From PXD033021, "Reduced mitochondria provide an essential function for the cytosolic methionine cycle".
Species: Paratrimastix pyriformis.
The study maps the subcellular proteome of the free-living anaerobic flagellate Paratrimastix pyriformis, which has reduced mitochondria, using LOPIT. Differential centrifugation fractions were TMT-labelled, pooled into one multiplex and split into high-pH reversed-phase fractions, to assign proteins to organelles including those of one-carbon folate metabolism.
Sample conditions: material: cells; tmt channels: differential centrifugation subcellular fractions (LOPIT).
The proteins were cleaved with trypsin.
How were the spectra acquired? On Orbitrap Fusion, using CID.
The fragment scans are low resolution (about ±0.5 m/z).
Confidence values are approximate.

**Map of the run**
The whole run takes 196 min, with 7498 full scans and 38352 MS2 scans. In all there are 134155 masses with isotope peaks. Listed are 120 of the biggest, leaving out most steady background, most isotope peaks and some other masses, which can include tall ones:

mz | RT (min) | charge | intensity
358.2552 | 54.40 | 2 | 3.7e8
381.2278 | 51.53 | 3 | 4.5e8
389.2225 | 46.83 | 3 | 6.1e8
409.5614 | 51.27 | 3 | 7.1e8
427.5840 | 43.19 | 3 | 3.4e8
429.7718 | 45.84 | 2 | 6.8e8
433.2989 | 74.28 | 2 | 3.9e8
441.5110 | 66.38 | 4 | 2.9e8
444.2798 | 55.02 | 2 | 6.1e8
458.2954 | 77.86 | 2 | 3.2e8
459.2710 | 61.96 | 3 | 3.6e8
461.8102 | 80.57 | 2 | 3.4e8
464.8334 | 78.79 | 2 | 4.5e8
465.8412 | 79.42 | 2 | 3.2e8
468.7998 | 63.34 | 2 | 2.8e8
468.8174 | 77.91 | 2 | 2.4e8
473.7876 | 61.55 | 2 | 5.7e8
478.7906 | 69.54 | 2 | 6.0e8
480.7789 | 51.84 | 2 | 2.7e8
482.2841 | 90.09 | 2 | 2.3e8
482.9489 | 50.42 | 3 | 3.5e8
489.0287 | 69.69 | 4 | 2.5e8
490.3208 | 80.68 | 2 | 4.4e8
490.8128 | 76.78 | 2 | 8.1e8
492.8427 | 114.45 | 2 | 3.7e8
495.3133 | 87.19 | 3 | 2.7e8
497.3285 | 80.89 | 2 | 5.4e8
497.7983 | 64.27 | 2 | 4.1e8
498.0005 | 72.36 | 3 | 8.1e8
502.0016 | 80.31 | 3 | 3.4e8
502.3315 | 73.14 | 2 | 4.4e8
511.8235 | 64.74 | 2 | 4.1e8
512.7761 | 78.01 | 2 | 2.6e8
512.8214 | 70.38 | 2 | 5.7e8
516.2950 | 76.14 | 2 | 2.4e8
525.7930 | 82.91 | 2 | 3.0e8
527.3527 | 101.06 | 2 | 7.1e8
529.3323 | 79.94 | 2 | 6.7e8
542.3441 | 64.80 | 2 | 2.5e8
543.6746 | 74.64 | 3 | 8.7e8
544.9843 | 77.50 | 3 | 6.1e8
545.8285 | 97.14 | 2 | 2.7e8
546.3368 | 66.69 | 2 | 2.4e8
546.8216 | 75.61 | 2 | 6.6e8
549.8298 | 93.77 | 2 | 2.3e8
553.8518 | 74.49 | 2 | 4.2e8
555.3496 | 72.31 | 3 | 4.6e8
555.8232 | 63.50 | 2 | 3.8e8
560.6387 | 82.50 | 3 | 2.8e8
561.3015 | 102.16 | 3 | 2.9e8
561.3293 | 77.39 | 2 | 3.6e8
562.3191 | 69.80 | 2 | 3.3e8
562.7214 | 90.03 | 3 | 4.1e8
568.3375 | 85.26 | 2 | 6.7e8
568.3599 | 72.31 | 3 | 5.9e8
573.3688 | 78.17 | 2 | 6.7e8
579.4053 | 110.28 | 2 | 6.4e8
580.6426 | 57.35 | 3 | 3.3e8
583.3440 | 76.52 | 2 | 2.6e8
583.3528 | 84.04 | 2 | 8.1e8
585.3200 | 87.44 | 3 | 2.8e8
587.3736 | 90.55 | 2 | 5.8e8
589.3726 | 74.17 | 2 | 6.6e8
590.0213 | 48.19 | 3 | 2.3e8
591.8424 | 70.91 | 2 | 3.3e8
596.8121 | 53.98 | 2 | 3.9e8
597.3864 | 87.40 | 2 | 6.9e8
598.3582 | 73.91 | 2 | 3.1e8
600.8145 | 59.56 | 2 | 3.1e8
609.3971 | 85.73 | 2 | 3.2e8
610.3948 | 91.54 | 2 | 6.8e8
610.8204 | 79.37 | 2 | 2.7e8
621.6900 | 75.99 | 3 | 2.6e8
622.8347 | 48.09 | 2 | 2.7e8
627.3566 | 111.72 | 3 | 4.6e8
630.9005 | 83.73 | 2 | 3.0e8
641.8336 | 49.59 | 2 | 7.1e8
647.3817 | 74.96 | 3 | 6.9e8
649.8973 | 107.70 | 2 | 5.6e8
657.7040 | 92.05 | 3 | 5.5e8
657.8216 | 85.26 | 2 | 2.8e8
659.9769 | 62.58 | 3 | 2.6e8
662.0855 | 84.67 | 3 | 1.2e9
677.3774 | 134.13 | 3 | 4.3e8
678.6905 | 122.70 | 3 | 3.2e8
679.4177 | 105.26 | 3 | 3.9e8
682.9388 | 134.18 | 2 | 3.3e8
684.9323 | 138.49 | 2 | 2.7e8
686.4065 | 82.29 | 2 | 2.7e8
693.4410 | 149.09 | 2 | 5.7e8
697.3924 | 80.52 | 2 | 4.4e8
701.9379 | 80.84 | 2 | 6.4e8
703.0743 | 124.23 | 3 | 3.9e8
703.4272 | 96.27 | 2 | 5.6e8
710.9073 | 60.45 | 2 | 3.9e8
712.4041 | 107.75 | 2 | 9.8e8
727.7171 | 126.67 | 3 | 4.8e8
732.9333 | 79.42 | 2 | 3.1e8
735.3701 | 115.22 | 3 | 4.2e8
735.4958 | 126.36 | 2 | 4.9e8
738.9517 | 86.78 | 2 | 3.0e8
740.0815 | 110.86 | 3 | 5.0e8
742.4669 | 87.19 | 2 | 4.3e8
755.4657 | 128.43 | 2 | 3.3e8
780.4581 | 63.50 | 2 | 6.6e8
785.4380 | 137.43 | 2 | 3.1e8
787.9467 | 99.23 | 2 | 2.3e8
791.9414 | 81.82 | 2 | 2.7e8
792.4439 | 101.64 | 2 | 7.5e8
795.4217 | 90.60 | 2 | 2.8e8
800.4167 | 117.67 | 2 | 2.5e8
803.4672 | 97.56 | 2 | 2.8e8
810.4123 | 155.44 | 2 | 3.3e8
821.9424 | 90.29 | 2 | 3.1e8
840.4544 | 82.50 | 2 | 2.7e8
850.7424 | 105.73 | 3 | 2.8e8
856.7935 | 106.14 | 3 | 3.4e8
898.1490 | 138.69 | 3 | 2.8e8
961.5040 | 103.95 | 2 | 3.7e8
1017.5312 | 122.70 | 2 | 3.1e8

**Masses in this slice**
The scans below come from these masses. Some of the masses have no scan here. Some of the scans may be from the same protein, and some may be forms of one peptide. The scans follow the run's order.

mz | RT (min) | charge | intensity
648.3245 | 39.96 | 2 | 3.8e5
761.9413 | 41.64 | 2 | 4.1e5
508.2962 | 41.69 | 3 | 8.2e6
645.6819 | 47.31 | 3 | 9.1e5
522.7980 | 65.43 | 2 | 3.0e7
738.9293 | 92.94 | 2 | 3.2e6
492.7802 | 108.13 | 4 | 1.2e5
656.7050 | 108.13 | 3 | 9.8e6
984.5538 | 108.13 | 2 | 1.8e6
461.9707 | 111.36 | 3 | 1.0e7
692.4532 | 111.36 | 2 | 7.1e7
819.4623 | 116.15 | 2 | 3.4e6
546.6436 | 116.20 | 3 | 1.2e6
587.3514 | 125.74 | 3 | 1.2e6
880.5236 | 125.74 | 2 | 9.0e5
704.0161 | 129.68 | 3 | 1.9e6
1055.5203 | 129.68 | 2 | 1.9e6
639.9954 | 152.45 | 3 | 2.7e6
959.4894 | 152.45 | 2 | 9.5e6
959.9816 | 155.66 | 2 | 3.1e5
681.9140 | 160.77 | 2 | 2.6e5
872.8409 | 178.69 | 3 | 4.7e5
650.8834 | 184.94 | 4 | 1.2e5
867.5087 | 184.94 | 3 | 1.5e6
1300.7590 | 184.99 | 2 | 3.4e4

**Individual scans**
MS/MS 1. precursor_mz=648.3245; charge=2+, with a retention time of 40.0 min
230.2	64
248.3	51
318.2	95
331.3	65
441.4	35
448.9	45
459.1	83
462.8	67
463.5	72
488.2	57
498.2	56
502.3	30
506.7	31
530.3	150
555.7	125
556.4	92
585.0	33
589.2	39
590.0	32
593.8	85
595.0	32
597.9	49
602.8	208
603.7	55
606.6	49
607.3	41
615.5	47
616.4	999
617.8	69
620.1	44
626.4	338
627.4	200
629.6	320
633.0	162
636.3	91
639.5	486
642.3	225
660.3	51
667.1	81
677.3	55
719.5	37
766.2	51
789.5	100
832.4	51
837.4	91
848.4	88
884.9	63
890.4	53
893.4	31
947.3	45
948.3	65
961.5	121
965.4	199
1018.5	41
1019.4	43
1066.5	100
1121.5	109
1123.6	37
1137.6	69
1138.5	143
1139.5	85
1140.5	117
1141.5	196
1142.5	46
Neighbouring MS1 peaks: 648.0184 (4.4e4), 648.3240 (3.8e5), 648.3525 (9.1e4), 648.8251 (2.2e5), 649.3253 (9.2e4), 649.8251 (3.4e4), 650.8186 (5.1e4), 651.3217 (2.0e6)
Possible sequences:
  [TMT6plex]-TQAVC[Carbamidomethyl]TAC[Carbamidomethyl]R (0.99)
From: At2g23090-like zinc-binding domain-containing protein (PAPYR_4991, A0ABQ8UNU9)
Labelled peaks: 318.2 -> y2-NH3, 331.3 -> b1, 441.4 -> b2-H2O, 459.1 -> b2, 502.3 -> a3, 530.3 -> b3, 629.6 -> b4, 639.5 -> precursor-H2O++, 789.5 -> b5, 837.4 -> y7, 890.4 -> b6, 961.5 -> b7, 965.4 -> y8, 1121.5 -> b8

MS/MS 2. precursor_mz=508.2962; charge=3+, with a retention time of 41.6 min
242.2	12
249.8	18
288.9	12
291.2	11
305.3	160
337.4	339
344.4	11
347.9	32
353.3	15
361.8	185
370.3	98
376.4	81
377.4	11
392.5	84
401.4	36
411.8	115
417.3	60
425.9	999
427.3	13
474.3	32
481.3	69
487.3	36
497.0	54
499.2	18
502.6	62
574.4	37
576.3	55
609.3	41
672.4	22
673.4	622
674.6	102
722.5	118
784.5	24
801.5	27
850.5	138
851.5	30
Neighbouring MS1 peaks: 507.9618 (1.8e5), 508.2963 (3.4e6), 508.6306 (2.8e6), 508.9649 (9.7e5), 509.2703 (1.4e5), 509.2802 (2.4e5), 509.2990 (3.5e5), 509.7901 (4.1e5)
Possible sequences:
  [TMT6plex]-NHQLQPAEK[TMT6plex] (0.99)
From: urocanate hydratase (PAPYR_5116, A0ABQ8UQS3)
Labelled peaks: 305.3 -> b3++, 337.4 -> y4++, 361.8 -> b4++, 376.4 -> y1, 377.4 -> y1 iso1, 392.5 -> y5-H2O++, 401.4 -> y5++, 425.9 -> b5++, 474.3 -> b6++, 481.3 -> b2, 487.3 -> y2-H2O, 574.4 -> b8++, 576.3 -> y3, 609.3 -> b3, 673.4 -> y4, 674.6 -> y4 iso1, 722.5 -> b4, 784.5 -> y5-NH3, 801.5 -> y5, 850.5 -> b5, 851.5 -> b5 iso1

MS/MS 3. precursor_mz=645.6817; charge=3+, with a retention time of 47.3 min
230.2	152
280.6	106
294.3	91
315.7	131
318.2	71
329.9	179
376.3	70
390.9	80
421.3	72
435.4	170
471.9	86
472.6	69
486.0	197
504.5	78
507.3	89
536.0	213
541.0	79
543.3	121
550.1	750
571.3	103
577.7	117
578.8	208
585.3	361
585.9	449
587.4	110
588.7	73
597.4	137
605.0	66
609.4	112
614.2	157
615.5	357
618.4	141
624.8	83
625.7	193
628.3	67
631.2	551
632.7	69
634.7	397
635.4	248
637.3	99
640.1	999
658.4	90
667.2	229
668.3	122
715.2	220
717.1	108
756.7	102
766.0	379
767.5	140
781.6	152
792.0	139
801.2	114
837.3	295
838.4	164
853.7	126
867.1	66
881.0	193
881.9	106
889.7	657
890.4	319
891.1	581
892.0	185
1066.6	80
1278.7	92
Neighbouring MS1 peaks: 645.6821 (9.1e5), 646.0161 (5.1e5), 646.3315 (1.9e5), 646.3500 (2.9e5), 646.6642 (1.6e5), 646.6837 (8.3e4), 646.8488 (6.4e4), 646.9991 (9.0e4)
Possible sequences:
  [TMT6plex]-K[TMT6plex]APNTQAVC[Carbamidomethyl]TAC[Carbamidomethyl]R (0.99)
From: At2g23090-like zinc-binding domain-containing protein (PAPYR_4991, A0ABQ8UNU9)
Labelled peaks: 294.3 -> b1++, 318.2 -> y2-NH3, 329.9 -> b2++, 435.4 -> b4++, 486.0 -> b5++, 507.3 -> y4, 541.0 -> b6-H2O++, 550.1 -> b6++, 585.3 -> b7++, 587.4 -> b1, 634.7 -> b8++, 658.4 -> b2, 667.2 -> y5, 668.3 -> y5 iso1, 715.2 -> b9++, 792.0 -> b11-H2O++, 801.2 -> b11++, 837.3 -> y7, 838.4 -> y7 iso1, 881.0 -> b12++, 1066.6 -> y9

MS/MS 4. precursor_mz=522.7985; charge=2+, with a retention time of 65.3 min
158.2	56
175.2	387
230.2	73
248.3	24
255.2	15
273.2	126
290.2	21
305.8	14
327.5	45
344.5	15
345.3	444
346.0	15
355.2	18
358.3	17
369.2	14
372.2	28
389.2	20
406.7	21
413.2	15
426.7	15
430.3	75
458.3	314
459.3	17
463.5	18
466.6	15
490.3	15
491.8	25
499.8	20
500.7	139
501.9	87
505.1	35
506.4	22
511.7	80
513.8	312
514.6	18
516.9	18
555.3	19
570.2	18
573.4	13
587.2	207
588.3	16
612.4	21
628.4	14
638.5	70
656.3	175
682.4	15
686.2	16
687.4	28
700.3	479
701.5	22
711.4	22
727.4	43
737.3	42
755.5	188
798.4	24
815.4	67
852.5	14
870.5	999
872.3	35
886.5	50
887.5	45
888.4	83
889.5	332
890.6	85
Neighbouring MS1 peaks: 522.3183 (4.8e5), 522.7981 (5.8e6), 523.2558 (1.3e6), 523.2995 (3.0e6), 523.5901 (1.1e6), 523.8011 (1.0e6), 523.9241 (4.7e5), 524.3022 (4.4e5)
Possible sequences:
  [TMT6plex]-DLPTVDR (0.99)
From: urocanate hydratase (PAPYR_5116, A0ABQ8UQS3)
Labelled peaks: 158.2 -> y1-NH3, 175.2 -> y1, 273.2 -> y2-NH3, 290.2 -> y2, 345.3 -> b1, 372.2 -> y3-NH3, 430.3 -> a2, 458.3 -> b2, 459.3 -> b2 iso1, 513.8 -> precursor-H2O++, 587.2 -> y5, 588.3 -> y5 iso1, 638.5 -> b4-H2O, 656.3 -> b4, 700.3 -> y6, 701.5 -> y6 iso1, 737.3 -> b5-H2O, 755.5 -> b5, 870.5 -> b6

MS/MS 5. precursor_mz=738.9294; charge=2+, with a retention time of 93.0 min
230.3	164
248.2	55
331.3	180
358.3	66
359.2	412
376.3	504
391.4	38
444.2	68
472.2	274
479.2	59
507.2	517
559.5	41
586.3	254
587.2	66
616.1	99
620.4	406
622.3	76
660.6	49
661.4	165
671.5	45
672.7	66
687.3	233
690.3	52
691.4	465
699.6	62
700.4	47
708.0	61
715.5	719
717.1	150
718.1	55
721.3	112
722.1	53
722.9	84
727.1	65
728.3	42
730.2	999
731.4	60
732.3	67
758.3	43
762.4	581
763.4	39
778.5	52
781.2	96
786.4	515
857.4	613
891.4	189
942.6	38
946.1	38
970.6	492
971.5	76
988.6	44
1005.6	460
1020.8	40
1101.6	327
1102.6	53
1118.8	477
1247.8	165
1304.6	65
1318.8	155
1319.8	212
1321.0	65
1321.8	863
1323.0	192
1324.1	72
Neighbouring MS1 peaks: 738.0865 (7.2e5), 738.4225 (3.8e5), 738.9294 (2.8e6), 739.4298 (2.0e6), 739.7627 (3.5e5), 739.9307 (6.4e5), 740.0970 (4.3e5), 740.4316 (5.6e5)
Possible sequences:
  [TMT6plex]-EINEAALMK[TMT6plex] (0.99)
From: urocanate hydratase (PAPYR_5116, A0ABQ8UQS3)
Labelled peaks: 331.3 -> a1, 358.3 -> y1-H2O, 359.2 -> b1, 376.3 -> y1, 444.2 -> a2, 472.2 -> b2, 507.2 -> y2, 586.3 -> b3, 587.2 -> b3 iso1, 620.4 -> y3, 687.3 -> a4, 691.4 -> y4, 715.5 -> b4, 730.2 -> precursor-H2O++, 762.4 -> y5, 763.4 -> y5 iso1, 786.4 -> b5, 857.4 -> b6, 891.4 -> y6, 942.6 -> a7, 970.6 -> b7, 971.5 -> b7 iso1, 988.6 -> y7-NH3, 1005.6 -> y7, 1101.6 -> b8, 1102.6 -> b8 iso1, 1118.8 -> y8

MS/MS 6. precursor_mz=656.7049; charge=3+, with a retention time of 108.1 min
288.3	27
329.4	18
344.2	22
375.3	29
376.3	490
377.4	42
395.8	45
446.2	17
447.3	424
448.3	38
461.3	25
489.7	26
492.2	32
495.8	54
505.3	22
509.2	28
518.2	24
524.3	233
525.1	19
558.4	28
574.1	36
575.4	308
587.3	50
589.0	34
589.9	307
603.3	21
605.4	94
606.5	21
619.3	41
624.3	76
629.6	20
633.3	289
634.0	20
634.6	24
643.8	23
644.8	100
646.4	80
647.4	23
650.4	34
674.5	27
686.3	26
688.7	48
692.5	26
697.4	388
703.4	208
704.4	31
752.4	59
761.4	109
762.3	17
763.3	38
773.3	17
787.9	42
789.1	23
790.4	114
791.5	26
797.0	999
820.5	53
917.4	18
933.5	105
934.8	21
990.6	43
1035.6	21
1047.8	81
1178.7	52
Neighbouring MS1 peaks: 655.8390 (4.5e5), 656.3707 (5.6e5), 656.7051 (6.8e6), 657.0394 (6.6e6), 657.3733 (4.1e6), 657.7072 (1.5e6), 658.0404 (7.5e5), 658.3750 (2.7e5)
Possible sequences:
  [TMT6plex]-VYLSAGLGGMSGAQAK[TMT6plex] (0.99)
From: urocanate hydratase (PAPYR_5116, A0ABQ8UQS3)
Labelled peaks: 376.3 -> y1, 377.4 -> y1 iso1, 447.3 -> y2, 448.3 -> y2 iso1, 489.7 -> y8++, 495.8 -> b8++, 518.2 -> y9++, 524.3 -> b9++, 575.4 -> y3, 587.3 -> b3-H2O, 589.9 -> b10++, 603.3 -> y11++, 605.4 -> b3, 606.5 -> b3 iso1, 633.3 -> b11++, 646.4 -> y4, 647.4 -> y4 iso1, 692.5 -> b4, 697.4 -> b13++, 703.4 -> y5, 704.4 -> y5 iso1, 761.4 -> b14++, 790.4 -> y6, 791.5 -> y6 iso1, 797.0 -> b15++, 933.5 -> b7, 990.6 -> b8, 1035.6 -> y9, 1047.8 -> b9, 1178.7 -> b10

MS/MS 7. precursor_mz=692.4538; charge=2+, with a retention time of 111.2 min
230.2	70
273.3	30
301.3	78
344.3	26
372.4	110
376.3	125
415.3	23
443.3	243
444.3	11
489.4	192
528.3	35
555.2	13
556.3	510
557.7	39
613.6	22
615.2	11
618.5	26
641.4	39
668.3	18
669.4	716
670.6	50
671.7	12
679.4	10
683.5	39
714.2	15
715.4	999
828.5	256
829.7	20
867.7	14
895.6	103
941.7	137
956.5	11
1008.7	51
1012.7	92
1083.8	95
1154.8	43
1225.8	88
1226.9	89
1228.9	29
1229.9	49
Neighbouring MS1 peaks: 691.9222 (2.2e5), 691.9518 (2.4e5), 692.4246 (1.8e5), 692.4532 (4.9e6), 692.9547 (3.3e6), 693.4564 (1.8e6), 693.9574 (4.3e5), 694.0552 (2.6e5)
Possible sequences:
  [TMT6plex]-AAALLPEIK[TMT6plex] (0.99)
From: Oligosaccharyltransferase complex subunit delta (Ribophorin II) (PAPYR_7424, A0ABQ8UCX4)
Labelled peaks: 273.3 -> a1, 301.3 -> b1, 344.3 -> a2, 372.4 -> b2, 376.3 -> y1, 415.3 -> a3, 443.3 -> b3, 444.3 -> b3 iso1, 489.4 -> y2, 528.3 -> a4, 556.3 -> b4, 618.5 -> y3, 669.4 -> b5, 670.6 -> b5 iso1, 683.5 -> precursor-H2O++, 715.4 -> y4, 828.5 -> y5, 895.6 -> b7, 941.7 -> y6, 1008.7 -> b8, 1012.7 -> y7, 1083.8 -> y8

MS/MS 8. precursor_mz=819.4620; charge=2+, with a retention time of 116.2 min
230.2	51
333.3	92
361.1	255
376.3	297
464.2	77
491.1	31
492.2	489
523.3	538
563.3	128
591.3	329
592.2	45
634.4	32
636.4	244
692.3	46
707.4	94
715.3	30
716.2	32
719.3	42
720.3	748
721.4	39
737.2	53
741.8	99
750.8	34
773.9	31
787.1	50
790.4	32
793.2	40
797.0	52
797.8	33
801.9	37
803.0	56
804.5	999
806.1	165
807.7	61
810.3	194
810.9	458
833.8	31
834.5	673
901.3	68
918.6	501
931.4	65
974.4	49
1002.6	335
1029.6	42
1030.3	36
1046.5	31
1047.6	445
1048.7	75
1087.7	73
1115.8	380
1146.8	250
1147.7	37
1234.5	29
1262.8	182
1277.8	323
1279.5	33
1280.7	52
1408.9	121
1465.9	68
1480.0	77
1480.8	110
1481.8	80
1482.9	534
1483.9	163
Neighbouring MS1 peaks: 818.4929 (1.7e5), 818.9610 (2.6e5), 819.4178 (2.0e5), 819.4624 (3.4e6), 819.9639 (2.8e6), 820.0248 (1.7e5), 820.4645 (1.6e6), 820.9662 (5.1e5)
Possible sequences:
  [TMT6plex]-MMVENPALFK[TMT6plex] (0.99)
From: urocanate hydratase (PAPYR_5116, A0ABQ8UQS3)
Labelled peaks: 333.3 -> a1, 361.1 -> b1, 376.3 -> y1, 464.2 -> a2, 492.2 -> b2, 523.3 -> y2, 563.3 -> a3, 591.3 -> b3, 592.2 -> b3 iso1, 636.4 -> y3, 692.3 -> a4, 707.4 -> y4, 720.3 -> b4, 721.4 -> b4 iso1, 804.5 -> y5, 810.9 -> precursor-H2O++, 834.5 -> b5, 918.6 -> y6, 931.4 -> b6, 974.4 -> a7, 1002.6 -> b7, 1029.6 -> y7-H2O, 1047.6 -> y7, 1048.7 -> y7 iso1, 1087.7 -> a8, 1115.8 -> b8, 1146.8 -> y8, 1147.7 -> y8 iso1, 1262.8 -> b9, 1277.8 -> y9

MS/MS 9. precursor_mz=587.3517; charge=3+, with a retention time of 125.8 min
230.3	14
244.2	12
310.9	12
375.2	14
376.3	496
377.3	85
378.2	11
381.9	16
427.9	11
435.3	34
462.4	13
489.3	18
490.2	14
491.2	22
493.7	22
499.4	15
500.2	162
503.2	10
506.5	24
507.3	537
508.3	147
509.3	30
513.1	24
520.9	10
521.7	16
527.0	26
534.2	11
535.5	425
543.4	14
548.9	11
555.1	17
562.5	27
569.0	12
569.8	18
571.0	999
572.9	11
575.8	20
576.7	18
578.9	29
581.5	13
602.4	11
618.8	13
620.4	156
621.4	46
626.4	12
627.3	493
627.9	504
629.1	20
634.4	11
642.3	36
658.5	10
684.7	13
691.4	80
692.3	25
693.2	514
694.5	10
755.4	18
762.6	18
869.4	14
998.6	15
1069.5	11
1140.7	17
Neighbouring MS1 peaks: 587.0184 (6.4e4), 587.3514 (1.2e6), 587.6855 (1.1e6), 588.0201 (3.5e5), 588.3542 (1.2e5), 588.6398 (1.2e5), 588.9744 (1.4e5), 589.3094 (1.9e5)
Compared with scan 5, this peptide measures about 283.19 Da heavier. Recurring here: scan 5's y1, y2, y3 and y4. Shifted by that mass: scan 5's b1 to 642.3 (b4 here).
Possible sequences:
  [TMT6plex]-VIAEINEAALMK[TMT6plex] (0.99)
From: urocanate hydratase (PAPYR_5116, A0ABQ8UQS3)
Labelled peaks: 376.3 -> y1, 377.3 -> y1 iso1, 435.3 -> b6++, 500.2 -> b7++, 507.3 -> y2, 508.3 -> y2 iso1, 513.1 -> b3, 535.5 -> b8++, 571.0 -> b9++, 620.4 -> y3, 621.4 -> y3 iso1, 627.3 -> b10++, 642.3 -> b4, 691.4 -> y4, 692.3 -> y4 iso1, 693.2 -> b11++

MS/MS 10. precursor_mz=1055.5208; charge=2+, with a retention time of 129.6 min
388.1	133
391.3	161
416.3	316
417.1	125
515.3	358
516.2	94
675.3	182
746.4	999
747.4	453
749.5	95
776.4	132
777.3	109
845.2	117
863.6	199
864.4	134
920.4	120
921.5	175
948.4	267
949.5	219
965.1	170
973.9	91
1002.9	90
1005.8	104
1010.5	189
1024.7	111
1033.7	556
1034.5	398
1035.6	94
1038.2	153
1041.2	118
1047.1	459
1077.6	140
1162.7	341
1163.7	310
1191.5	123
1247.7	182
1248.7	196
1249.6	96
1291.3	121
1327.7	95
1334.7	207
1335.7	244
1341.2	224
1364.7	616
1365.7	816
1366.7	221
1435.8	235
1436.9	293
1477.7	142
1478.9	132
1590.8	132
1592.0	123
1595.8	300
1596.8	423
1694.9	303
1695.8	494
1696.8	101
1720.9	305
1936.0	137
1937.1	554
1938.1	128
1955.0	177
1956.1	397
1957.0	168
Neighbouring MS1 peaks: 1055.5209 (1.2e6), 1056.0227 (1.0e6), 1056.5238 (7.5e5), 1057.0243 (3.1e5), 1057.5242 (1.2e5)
Possible sequences:
  [TMT6plex]-WVC[Carbamidomethyl]TSGLESDLLETDR (0.99)
From: urocanate hydratase (PAPYR_5116, A0ABQ8UQS3)
Labelled peaks: 391.3 -> y3, 416.3 -> b1, 417.1 -> b1 iso1, 515.3 -> b2, 516.2 -> b2 iso1, 675.3 -> b3, 746.4 -> y6, 747.4 -> y6 iso1, 776.4 -> b4, 863.6 -> b5, 864.4 -> b5 iso1, 920.4 -> b6, 948.4 -> y8, 1033.7 -> b7, 1077.6 -> y9, 1162.7 -> b8, 1163.7 -> b8 iso1, 1247.7 -> y11, 1334.7 -> y12, 1364.7 -> b10, 1435.8 -> y13, 1477.7 -> b11, 1478.9 -> b11 iso1, 1590.8 -> b12, 1592.0 -> b12 iso1, 1595.8 -> y14, 1694.9 -> y15, 1936.0 -> b15

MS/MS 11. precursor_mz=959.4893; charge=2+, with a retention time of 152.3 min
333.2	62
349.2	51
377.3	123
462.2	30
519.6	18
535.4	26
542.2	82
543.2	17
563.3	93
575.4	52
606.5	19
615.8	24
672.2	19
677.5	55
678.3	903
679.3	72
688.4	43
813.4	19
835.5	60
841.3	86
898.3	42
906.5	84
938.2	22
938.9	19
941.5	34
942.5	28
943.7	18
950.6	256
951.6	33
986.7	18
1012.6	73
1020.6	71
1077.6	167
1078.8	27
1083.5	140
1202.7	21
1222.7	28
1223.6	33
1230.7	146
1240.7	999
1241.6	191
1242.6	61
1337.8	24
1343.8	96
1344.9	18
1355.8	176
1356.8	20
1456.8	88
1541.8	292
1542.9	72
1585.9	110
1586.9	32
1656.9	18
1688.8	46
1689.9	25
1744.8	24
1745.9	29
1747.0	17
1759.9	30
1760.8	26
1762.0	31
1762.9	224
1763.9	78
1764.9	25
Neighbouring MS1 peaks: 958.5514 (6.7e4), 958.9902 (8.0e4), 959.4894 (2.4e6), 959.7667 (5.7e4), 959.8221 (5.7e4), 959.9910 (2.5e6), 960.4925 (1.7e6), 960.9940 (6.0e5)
Possible sequences:
  [TMT6plex]-FWDYGNAFLLEASR (0.99)
From: urocanate hydratase (PAPYR_5116, A0ABQ8UQS3)
Labelled peaks: 333.2 -> y3, 349.2 -> a1, 377.3 -> b1, 462.2 -> y4, 535.4 -> a2, 563.3 -> b2, 575.4 -> y5, 678.3 -> b3, 679.3 -> b3 iso1, 688.4 -> y6, 835.5 -> y7, 841.3 -> b4, 898.3 -> b5, 906.5 -> y8, 950.6 -> precursor-H2O++, 1012.6 -> b6, 1020.6 -> y9, 1077.6 -> y10, 1078.8 -> y10 iso1, 1083.5 -> b7, 1202.7 -> a8, 1222.7 -> y11-H2O, 1223.6 -> y11-NH3, 1230.7 -> b8, 1240.7 -> y11, 1241.6 -> y11 iso1, 1337.8 -> y12-H2O, 1343.8 -> b9, 1344.9 -> b9 iso1, 1355.8 -> y12, 1356.8 -> y12 iso1, 1456.8 -> b10, 1541.8 -> y13, 1542.9 -> y13 iso1, 1585.9 -> b11, 1586.9 -> b11 iso1, 1656.9 -> b12

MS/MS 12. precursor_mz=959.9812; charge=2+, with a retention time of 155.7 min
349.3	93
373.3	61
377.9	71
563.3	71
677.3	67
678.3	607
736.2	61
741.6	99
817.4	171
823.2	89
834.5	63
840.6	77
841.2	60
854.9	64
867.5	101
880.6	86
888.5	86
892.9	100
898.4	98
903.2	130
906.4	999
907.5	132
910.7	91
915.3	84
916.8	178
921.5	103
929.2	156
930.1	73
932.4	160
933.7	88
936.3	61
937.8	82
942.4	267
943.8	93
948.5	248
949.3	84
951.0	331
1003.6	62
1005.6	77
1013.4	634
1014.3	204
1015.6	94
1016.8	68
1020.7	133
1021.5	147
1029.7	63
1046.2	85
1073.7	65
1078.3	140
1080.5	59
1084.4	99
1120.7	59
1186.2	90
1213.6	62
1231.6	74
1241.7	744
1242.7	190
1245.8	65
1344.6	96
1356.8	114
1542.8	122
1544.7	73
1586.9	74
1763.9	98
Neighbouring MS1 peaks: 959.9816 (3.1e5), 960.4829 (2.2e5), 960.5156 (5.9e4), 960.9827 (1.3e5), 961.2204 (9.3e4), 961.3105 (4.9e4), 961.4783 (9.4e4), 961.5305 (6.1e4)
Against scan 11, this peptide measures about 0.98 Da heavier. The peaks in common include scan 11's b2, b3, b4, b5 and y8.
Possible sequences:
  [TMT6plex]-FWDYGN[Deamidated]AFLLEASR (0.99)
From: urocanate hydratase (PAPYR_5116, A0ABQ8UQS3)
Labelled peaks: 349.3 -> a1, 563.3 -> b2, 678.3 -> b3, 817.4 -> y7-H2O, 841.2 -> b4, 888.5 -> y8-H2O, 898.4 -> b5, 906.4 -> y8, 907.5 -> y8 iso1, 951.0 -> precursor-H2O++, 1003.6 -> y9-H2O, 1013.4 -> b6, 1014.3 -> b6 iso1, 1021.5 -> y9, 1084.4 -> b7, 1213.6 -> b8-H2O, 1231.6 -> b8, 1241.7 -> y11, 1242.7 -> y11 iso1, 1344.6 -> b9, 1356.8 -> y12, 1542.8 -> y13, 1586.9 -> b11

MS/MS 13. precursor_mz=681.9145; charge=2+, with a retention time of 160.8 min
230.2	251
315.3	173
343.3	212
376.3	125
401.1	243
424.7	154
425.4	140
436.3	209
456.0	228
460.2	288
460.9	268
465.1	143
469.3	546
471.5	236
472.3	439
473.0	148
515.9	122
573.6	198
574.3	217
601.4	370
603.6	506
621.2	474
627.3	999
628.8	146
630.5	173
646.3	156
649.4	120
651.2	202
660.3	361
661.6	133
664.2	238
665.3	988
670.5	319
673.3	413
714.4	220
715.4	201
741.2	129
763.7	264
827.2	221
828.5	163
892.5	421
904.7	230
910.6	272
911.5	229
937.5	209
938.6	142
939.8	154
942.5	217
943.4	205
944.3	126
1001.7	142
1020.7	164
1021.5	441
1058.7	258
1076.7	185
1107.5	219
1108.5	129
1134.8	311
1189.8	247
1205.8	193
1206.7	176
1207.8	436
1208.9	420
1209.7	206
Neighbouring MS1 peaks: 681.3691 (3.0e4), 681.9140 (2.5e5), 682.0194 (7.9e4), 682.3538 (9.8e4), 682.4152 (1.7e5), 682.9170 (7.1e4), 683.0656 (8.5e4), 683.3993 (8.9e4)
Possible sequences:
  [TMT6plex]-IEEILTFLR (0.90)
From: Acylphosphatase-like domain-containing protein (PAPYR_3592, A0ABQ8UPJ6)
Labelled peaks: 315.3 -> a1, 343.3 -> b1, 472.3 -> b2, 601.4 -> b3, 649.4 -> y5, 673.3 -> precursor-H2O++, 714.4 -> b4, 910.6 -> b6-H2O, 1020.7 -> y8

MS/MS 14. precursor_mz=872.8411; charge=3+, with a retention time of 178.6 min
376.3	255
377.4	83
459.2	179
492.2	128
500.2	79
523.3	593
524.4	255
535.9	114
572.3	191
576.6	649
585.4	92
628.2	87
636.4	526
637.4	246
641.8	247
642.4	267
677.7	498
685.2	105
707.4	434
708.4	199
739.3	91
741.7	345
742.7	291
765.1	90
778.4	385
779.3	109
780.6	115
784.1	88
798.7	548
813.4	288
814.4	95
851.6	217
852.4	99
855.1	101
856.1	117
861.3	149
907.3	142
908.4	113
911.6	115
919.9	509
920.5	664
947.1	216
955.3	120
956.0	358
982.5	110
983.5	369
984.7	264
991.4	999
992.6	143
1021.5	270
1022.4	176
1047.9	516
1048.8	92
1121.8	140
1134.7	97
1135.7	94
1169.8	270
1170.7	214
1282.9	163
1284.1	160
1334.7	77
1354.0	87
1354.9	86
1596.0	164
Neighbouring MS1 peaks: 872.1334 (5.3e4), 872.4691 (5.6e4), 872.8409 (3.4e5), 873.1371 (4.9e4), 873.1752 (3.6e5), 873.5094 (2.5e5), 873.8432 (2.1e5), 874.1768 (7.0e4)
Possible sequences:
  [TMT6plex]-AGTILQGISVIAEINEAALM[Oxidation]K[TMT6plex] (0.99)
From: urocanate hydratase (PAPYR_5116, A0ABQ8UQS3)
Labelled peaks: 376.3 -> y1, 377.4 -> y1 iso1, 459.2 -> b3, 523.3 -> y2, 524.4 -> y2 iso1, 572.3 -> b4, 576.6 -> b10-H2O++, 585.4 -> b10++, 636.4 -> y3, 637.4 -> y3 iso1, 641.8 -> b11++, 677.7 -> b12++, 685.2 -> b5, 707.4 -> y4, 708.4 -> y4 iso1, 741.7 -> b13++, 765.1 -> y12-H2O++, 778.4 -> y5, 779.3 -> y5 iso1, 798.7 -> b14++, 813.4 -> b6, 814.4 -> b6 iso1, 907.3 -> y6, 920.5 -> b16++, 956.0 -> b17++, 983.5 -> b8, 984.7 -> b8 iso1, 991.4 -> b18++, 1021.5 -> y7, 1022.4 -> y7 iso1, 1047.9 -> b19++, 1134.7 -> y8, 1169.8 -> b10, 1170.7 -> b10 iso1, 1282.9 -> b11, 1284.1 -> b11 iso1, 1334.7 -> y10, 1354.0 -> b12, 1354.9 -> b12 iso1, 1596.0 -> b14

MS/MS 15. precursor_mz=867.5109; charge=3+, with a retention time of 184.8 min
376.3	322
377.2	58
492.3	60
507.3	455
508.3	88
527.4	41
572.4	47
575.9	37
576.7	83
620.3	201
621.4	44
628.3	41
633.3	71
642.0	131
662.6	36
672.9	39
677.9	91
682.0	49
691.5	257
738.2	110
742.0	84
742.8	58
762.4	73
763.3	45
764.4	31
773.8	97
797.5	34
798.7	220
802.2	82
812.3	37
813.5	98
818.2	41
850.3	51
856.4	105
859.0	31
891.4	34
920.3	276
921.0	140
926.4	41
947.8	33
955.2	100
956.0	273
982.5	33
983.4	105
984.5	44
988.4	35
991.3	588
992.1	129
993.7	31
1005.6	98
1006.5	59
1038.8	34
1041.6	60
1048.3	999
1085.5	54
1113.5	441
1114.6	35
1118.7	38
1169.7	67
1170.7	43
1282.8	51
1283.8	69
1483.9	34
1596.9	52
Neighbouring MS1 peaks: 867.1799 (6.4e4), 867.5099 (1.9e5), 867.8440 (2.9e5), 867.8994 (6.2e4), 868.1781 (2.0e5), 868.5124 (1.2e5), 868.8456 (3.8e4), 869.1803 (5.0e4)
Compared with scan 14, the neutral mass is about 15.99 Da lighter. Recurring here: scan 14's b11++, b12++, b13++, b14++, b16++, b17++, b18++ and y1. Moved by the same mass: scan 14's y2 to 507.3, y3 to 620.3, y4 to 691.5, y5 to 762.4, y6 to 891.4.
Possible sequences:
  [TMT6plex]-AGTILQGISVIAEINEAALMK[TMT6plex] (0.99)
From: urocanate hydratase (PAPYR_5116, A0ABQ8UQS3)
Labelled peaks: 376.3 -> y1, 377.2 -> y1 iso1, 507.3 -> y2, 508.3 -> y2 iso1, 572.4 -> b4, 620.3 -> y3, 621.4 -> y3 iso1, 642.0 -> b11++, 677.9 -> b12++, 691.5 -> y4, 742.0 -> b13++, 762.4 -> y5, 763.3 -> y5 iso1, 798.7 -> b14++, 813.5 -> b6, 891.4 -> y6, 920.3 -> b16++, 956.0 -> b17++, 991.3 -> b18++, 1005.6 -> y7, 1006.5 -> y7 iso1, 1038.8 -> b19-H2O++, 1113.5 -> b20++, 1118.7 -> y8, 1169.7 -> b10, 1170.7 -> b10 iso1, 1282.8 -> b11

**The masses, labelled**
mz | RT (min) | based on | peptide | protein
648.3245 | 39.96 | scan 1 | [TMT6plex]-TQAVC[Carbamidomethyl]TAC[Carbamidomethyl]R | At2g23090-like zinc-binding domain-containing protein (A0ABQ8UNU9)
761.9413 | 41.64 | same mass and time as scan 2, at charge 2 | [TMT6plex]-NHQLQPAEK[TMT6plex] | urocanate hydratase (A0ABQ8UQS3)
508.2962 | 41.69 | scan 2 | [TMT6plex]-NHQLQPAEK[TMT6plex] | urocanate hydratase (A0ABQ8UQS3)
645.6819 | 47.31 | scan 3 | [TMT6plex]-K[TMT6plex]APNTQAVC[Carbamidomethyl]TAC[Carbamidomethyl]R | At2g23090-like zinc-binding domain-containing protein (A0ABQ8UNU9)
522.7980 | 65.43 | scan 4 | [TMT6plex]-DLPTVDR | urocanate hydratase (A0ABQ8UQS3)
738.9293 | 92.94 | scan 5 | [TMT6plex]-EINEAALMK[TMT6plex] | urocanate hydratase (A0ABQ8UQS3)
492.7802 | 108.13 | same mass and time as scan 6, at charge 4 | [TMT6plex]-VYLSAGLGGMSGAQAK[TMT6plex] | urocanate hydratase (A0ABQ8UQS3)
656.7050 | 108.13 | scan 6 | [TMT6plex]-VYLSAGLGGMSGAQAK[TMT6plex] | urocanate hydratase (A0ABQ8UQS3)
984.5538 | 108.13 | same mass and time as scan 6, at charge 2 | [TMT6plex]-VYLSAGLGGMSGAQAK[TMT6plex] | urocanate hydratase (A0ABQ8UQS3)
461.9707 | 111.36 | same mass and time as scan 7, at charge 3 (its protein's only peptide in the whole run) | [TMT6plex]-AAALLPEIK[TMT6plex] | Oligosaccharyltransferase complex subunit delta (Ribophorin II) (A0ABQ8UCX4) (rests on one peptide)
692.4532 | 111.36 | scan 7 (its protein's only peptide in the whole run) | [TMT6plex]-AAALLPEIK[TMT6plex] | Oligosaccharyltransferase complex subunit delta (Ribophorin II) (A0ABQ8UCX4) (rests on one peptide)
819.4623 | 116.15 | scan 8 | [TMT6plex]-MMVENPALFK[TMT6plex] | urocanate hydratase (A0ABQ8UQS3)
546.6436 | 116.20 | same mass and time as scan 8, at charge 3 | [TMT6plex]-MMVENPALFK[TMT6plex] | urocanate hydratase (A0ABQ8UQS3)
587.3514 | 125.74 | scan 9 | [TMT6plex]-VIAEINEAALMK[TMT6plex] | urocanate hydratase (A0ABQ8UQS3)
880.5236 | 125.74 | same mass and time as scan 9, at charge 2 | [TMT6plex]-VIAEINEAALMK[TMT6plex] | urocanate hydratase (A0ABQ8UQS3)
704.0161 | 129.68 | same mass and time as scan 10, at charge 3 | [TMT6plex]-WVC[Carbamidomethyl]TSGLESDLLETDR | urocanate hydratase (A0ABQ8UQS3)
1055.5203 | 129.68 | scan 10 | [TMT6plex]-WVC[Carbamidomethyl]TSGLESDLLETDR | urocanate hydratase (A0ABQ8UQS3)
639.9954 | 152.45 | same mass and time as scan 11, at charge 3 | [TMT6plex]-FWDYGNAFLLEASR | urocanate hydratase (A0ABQ8UQS3)
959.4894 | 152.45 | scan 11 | [TMT6plex]-FWDYGNAFLLEASR | urocanate hydratase (A0ABQ8UQS3)
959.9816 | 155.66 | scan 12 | [TMT6plex]-FWDYGN[Deamidated]AFLLEASR | urocanate hydratase (A0ABQ8UQS3)
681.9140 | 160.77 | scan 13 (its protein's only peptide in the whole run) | [TMT6plex]-IEEILTFLR | Acylphosphatase-like domain-containing protein (A0ABQ8UPJ6) (rests on one peptide)
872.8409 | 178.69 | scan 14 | [TMT6plex]-AGTILQGISVIAEINEAALM[Oxidation]K[TMT6plex] | urocanate hydratase (A0ABQ8UQS3)
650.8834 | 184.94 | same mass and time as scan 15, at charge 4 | [TMT6plex]-AGTILQGISVIAEINEAALMK[TMT6plex] | urocanate hydratase (A0ABQ8UQS3)
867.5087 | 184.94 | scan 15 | [TMT6plex]-AGTILQGISVIAEINEAALMK[TMT6plex] | urocanate hydratase (A0ABQ8UQS3)
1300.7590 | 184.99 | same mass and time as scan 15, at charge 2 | [TMT6plex]-AGTILQGISVIAEINEAALMK[TMT6plex] | urocanate hydratase (A0ABQ8UQS3)

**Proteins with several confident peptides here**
- Scans 1 and 3: 2 peptides of At2g23090-like zinc-binding domain-containing protein (PAPYR_4991, A0ABQ8UNU9). These scans cover residues 27-39 of its 82 residues.
- Scans 2, 4, 5, 6, 8, 9, 10, 11, 12, 14 and 15: 9 peptides of urocanate hydratase (PAPYR_5116, A0ABQ8UQS3). These scans cover residues 39-47, 242-278, 291-297, 365-374, 398-411 and 447-462 of its 679 residues.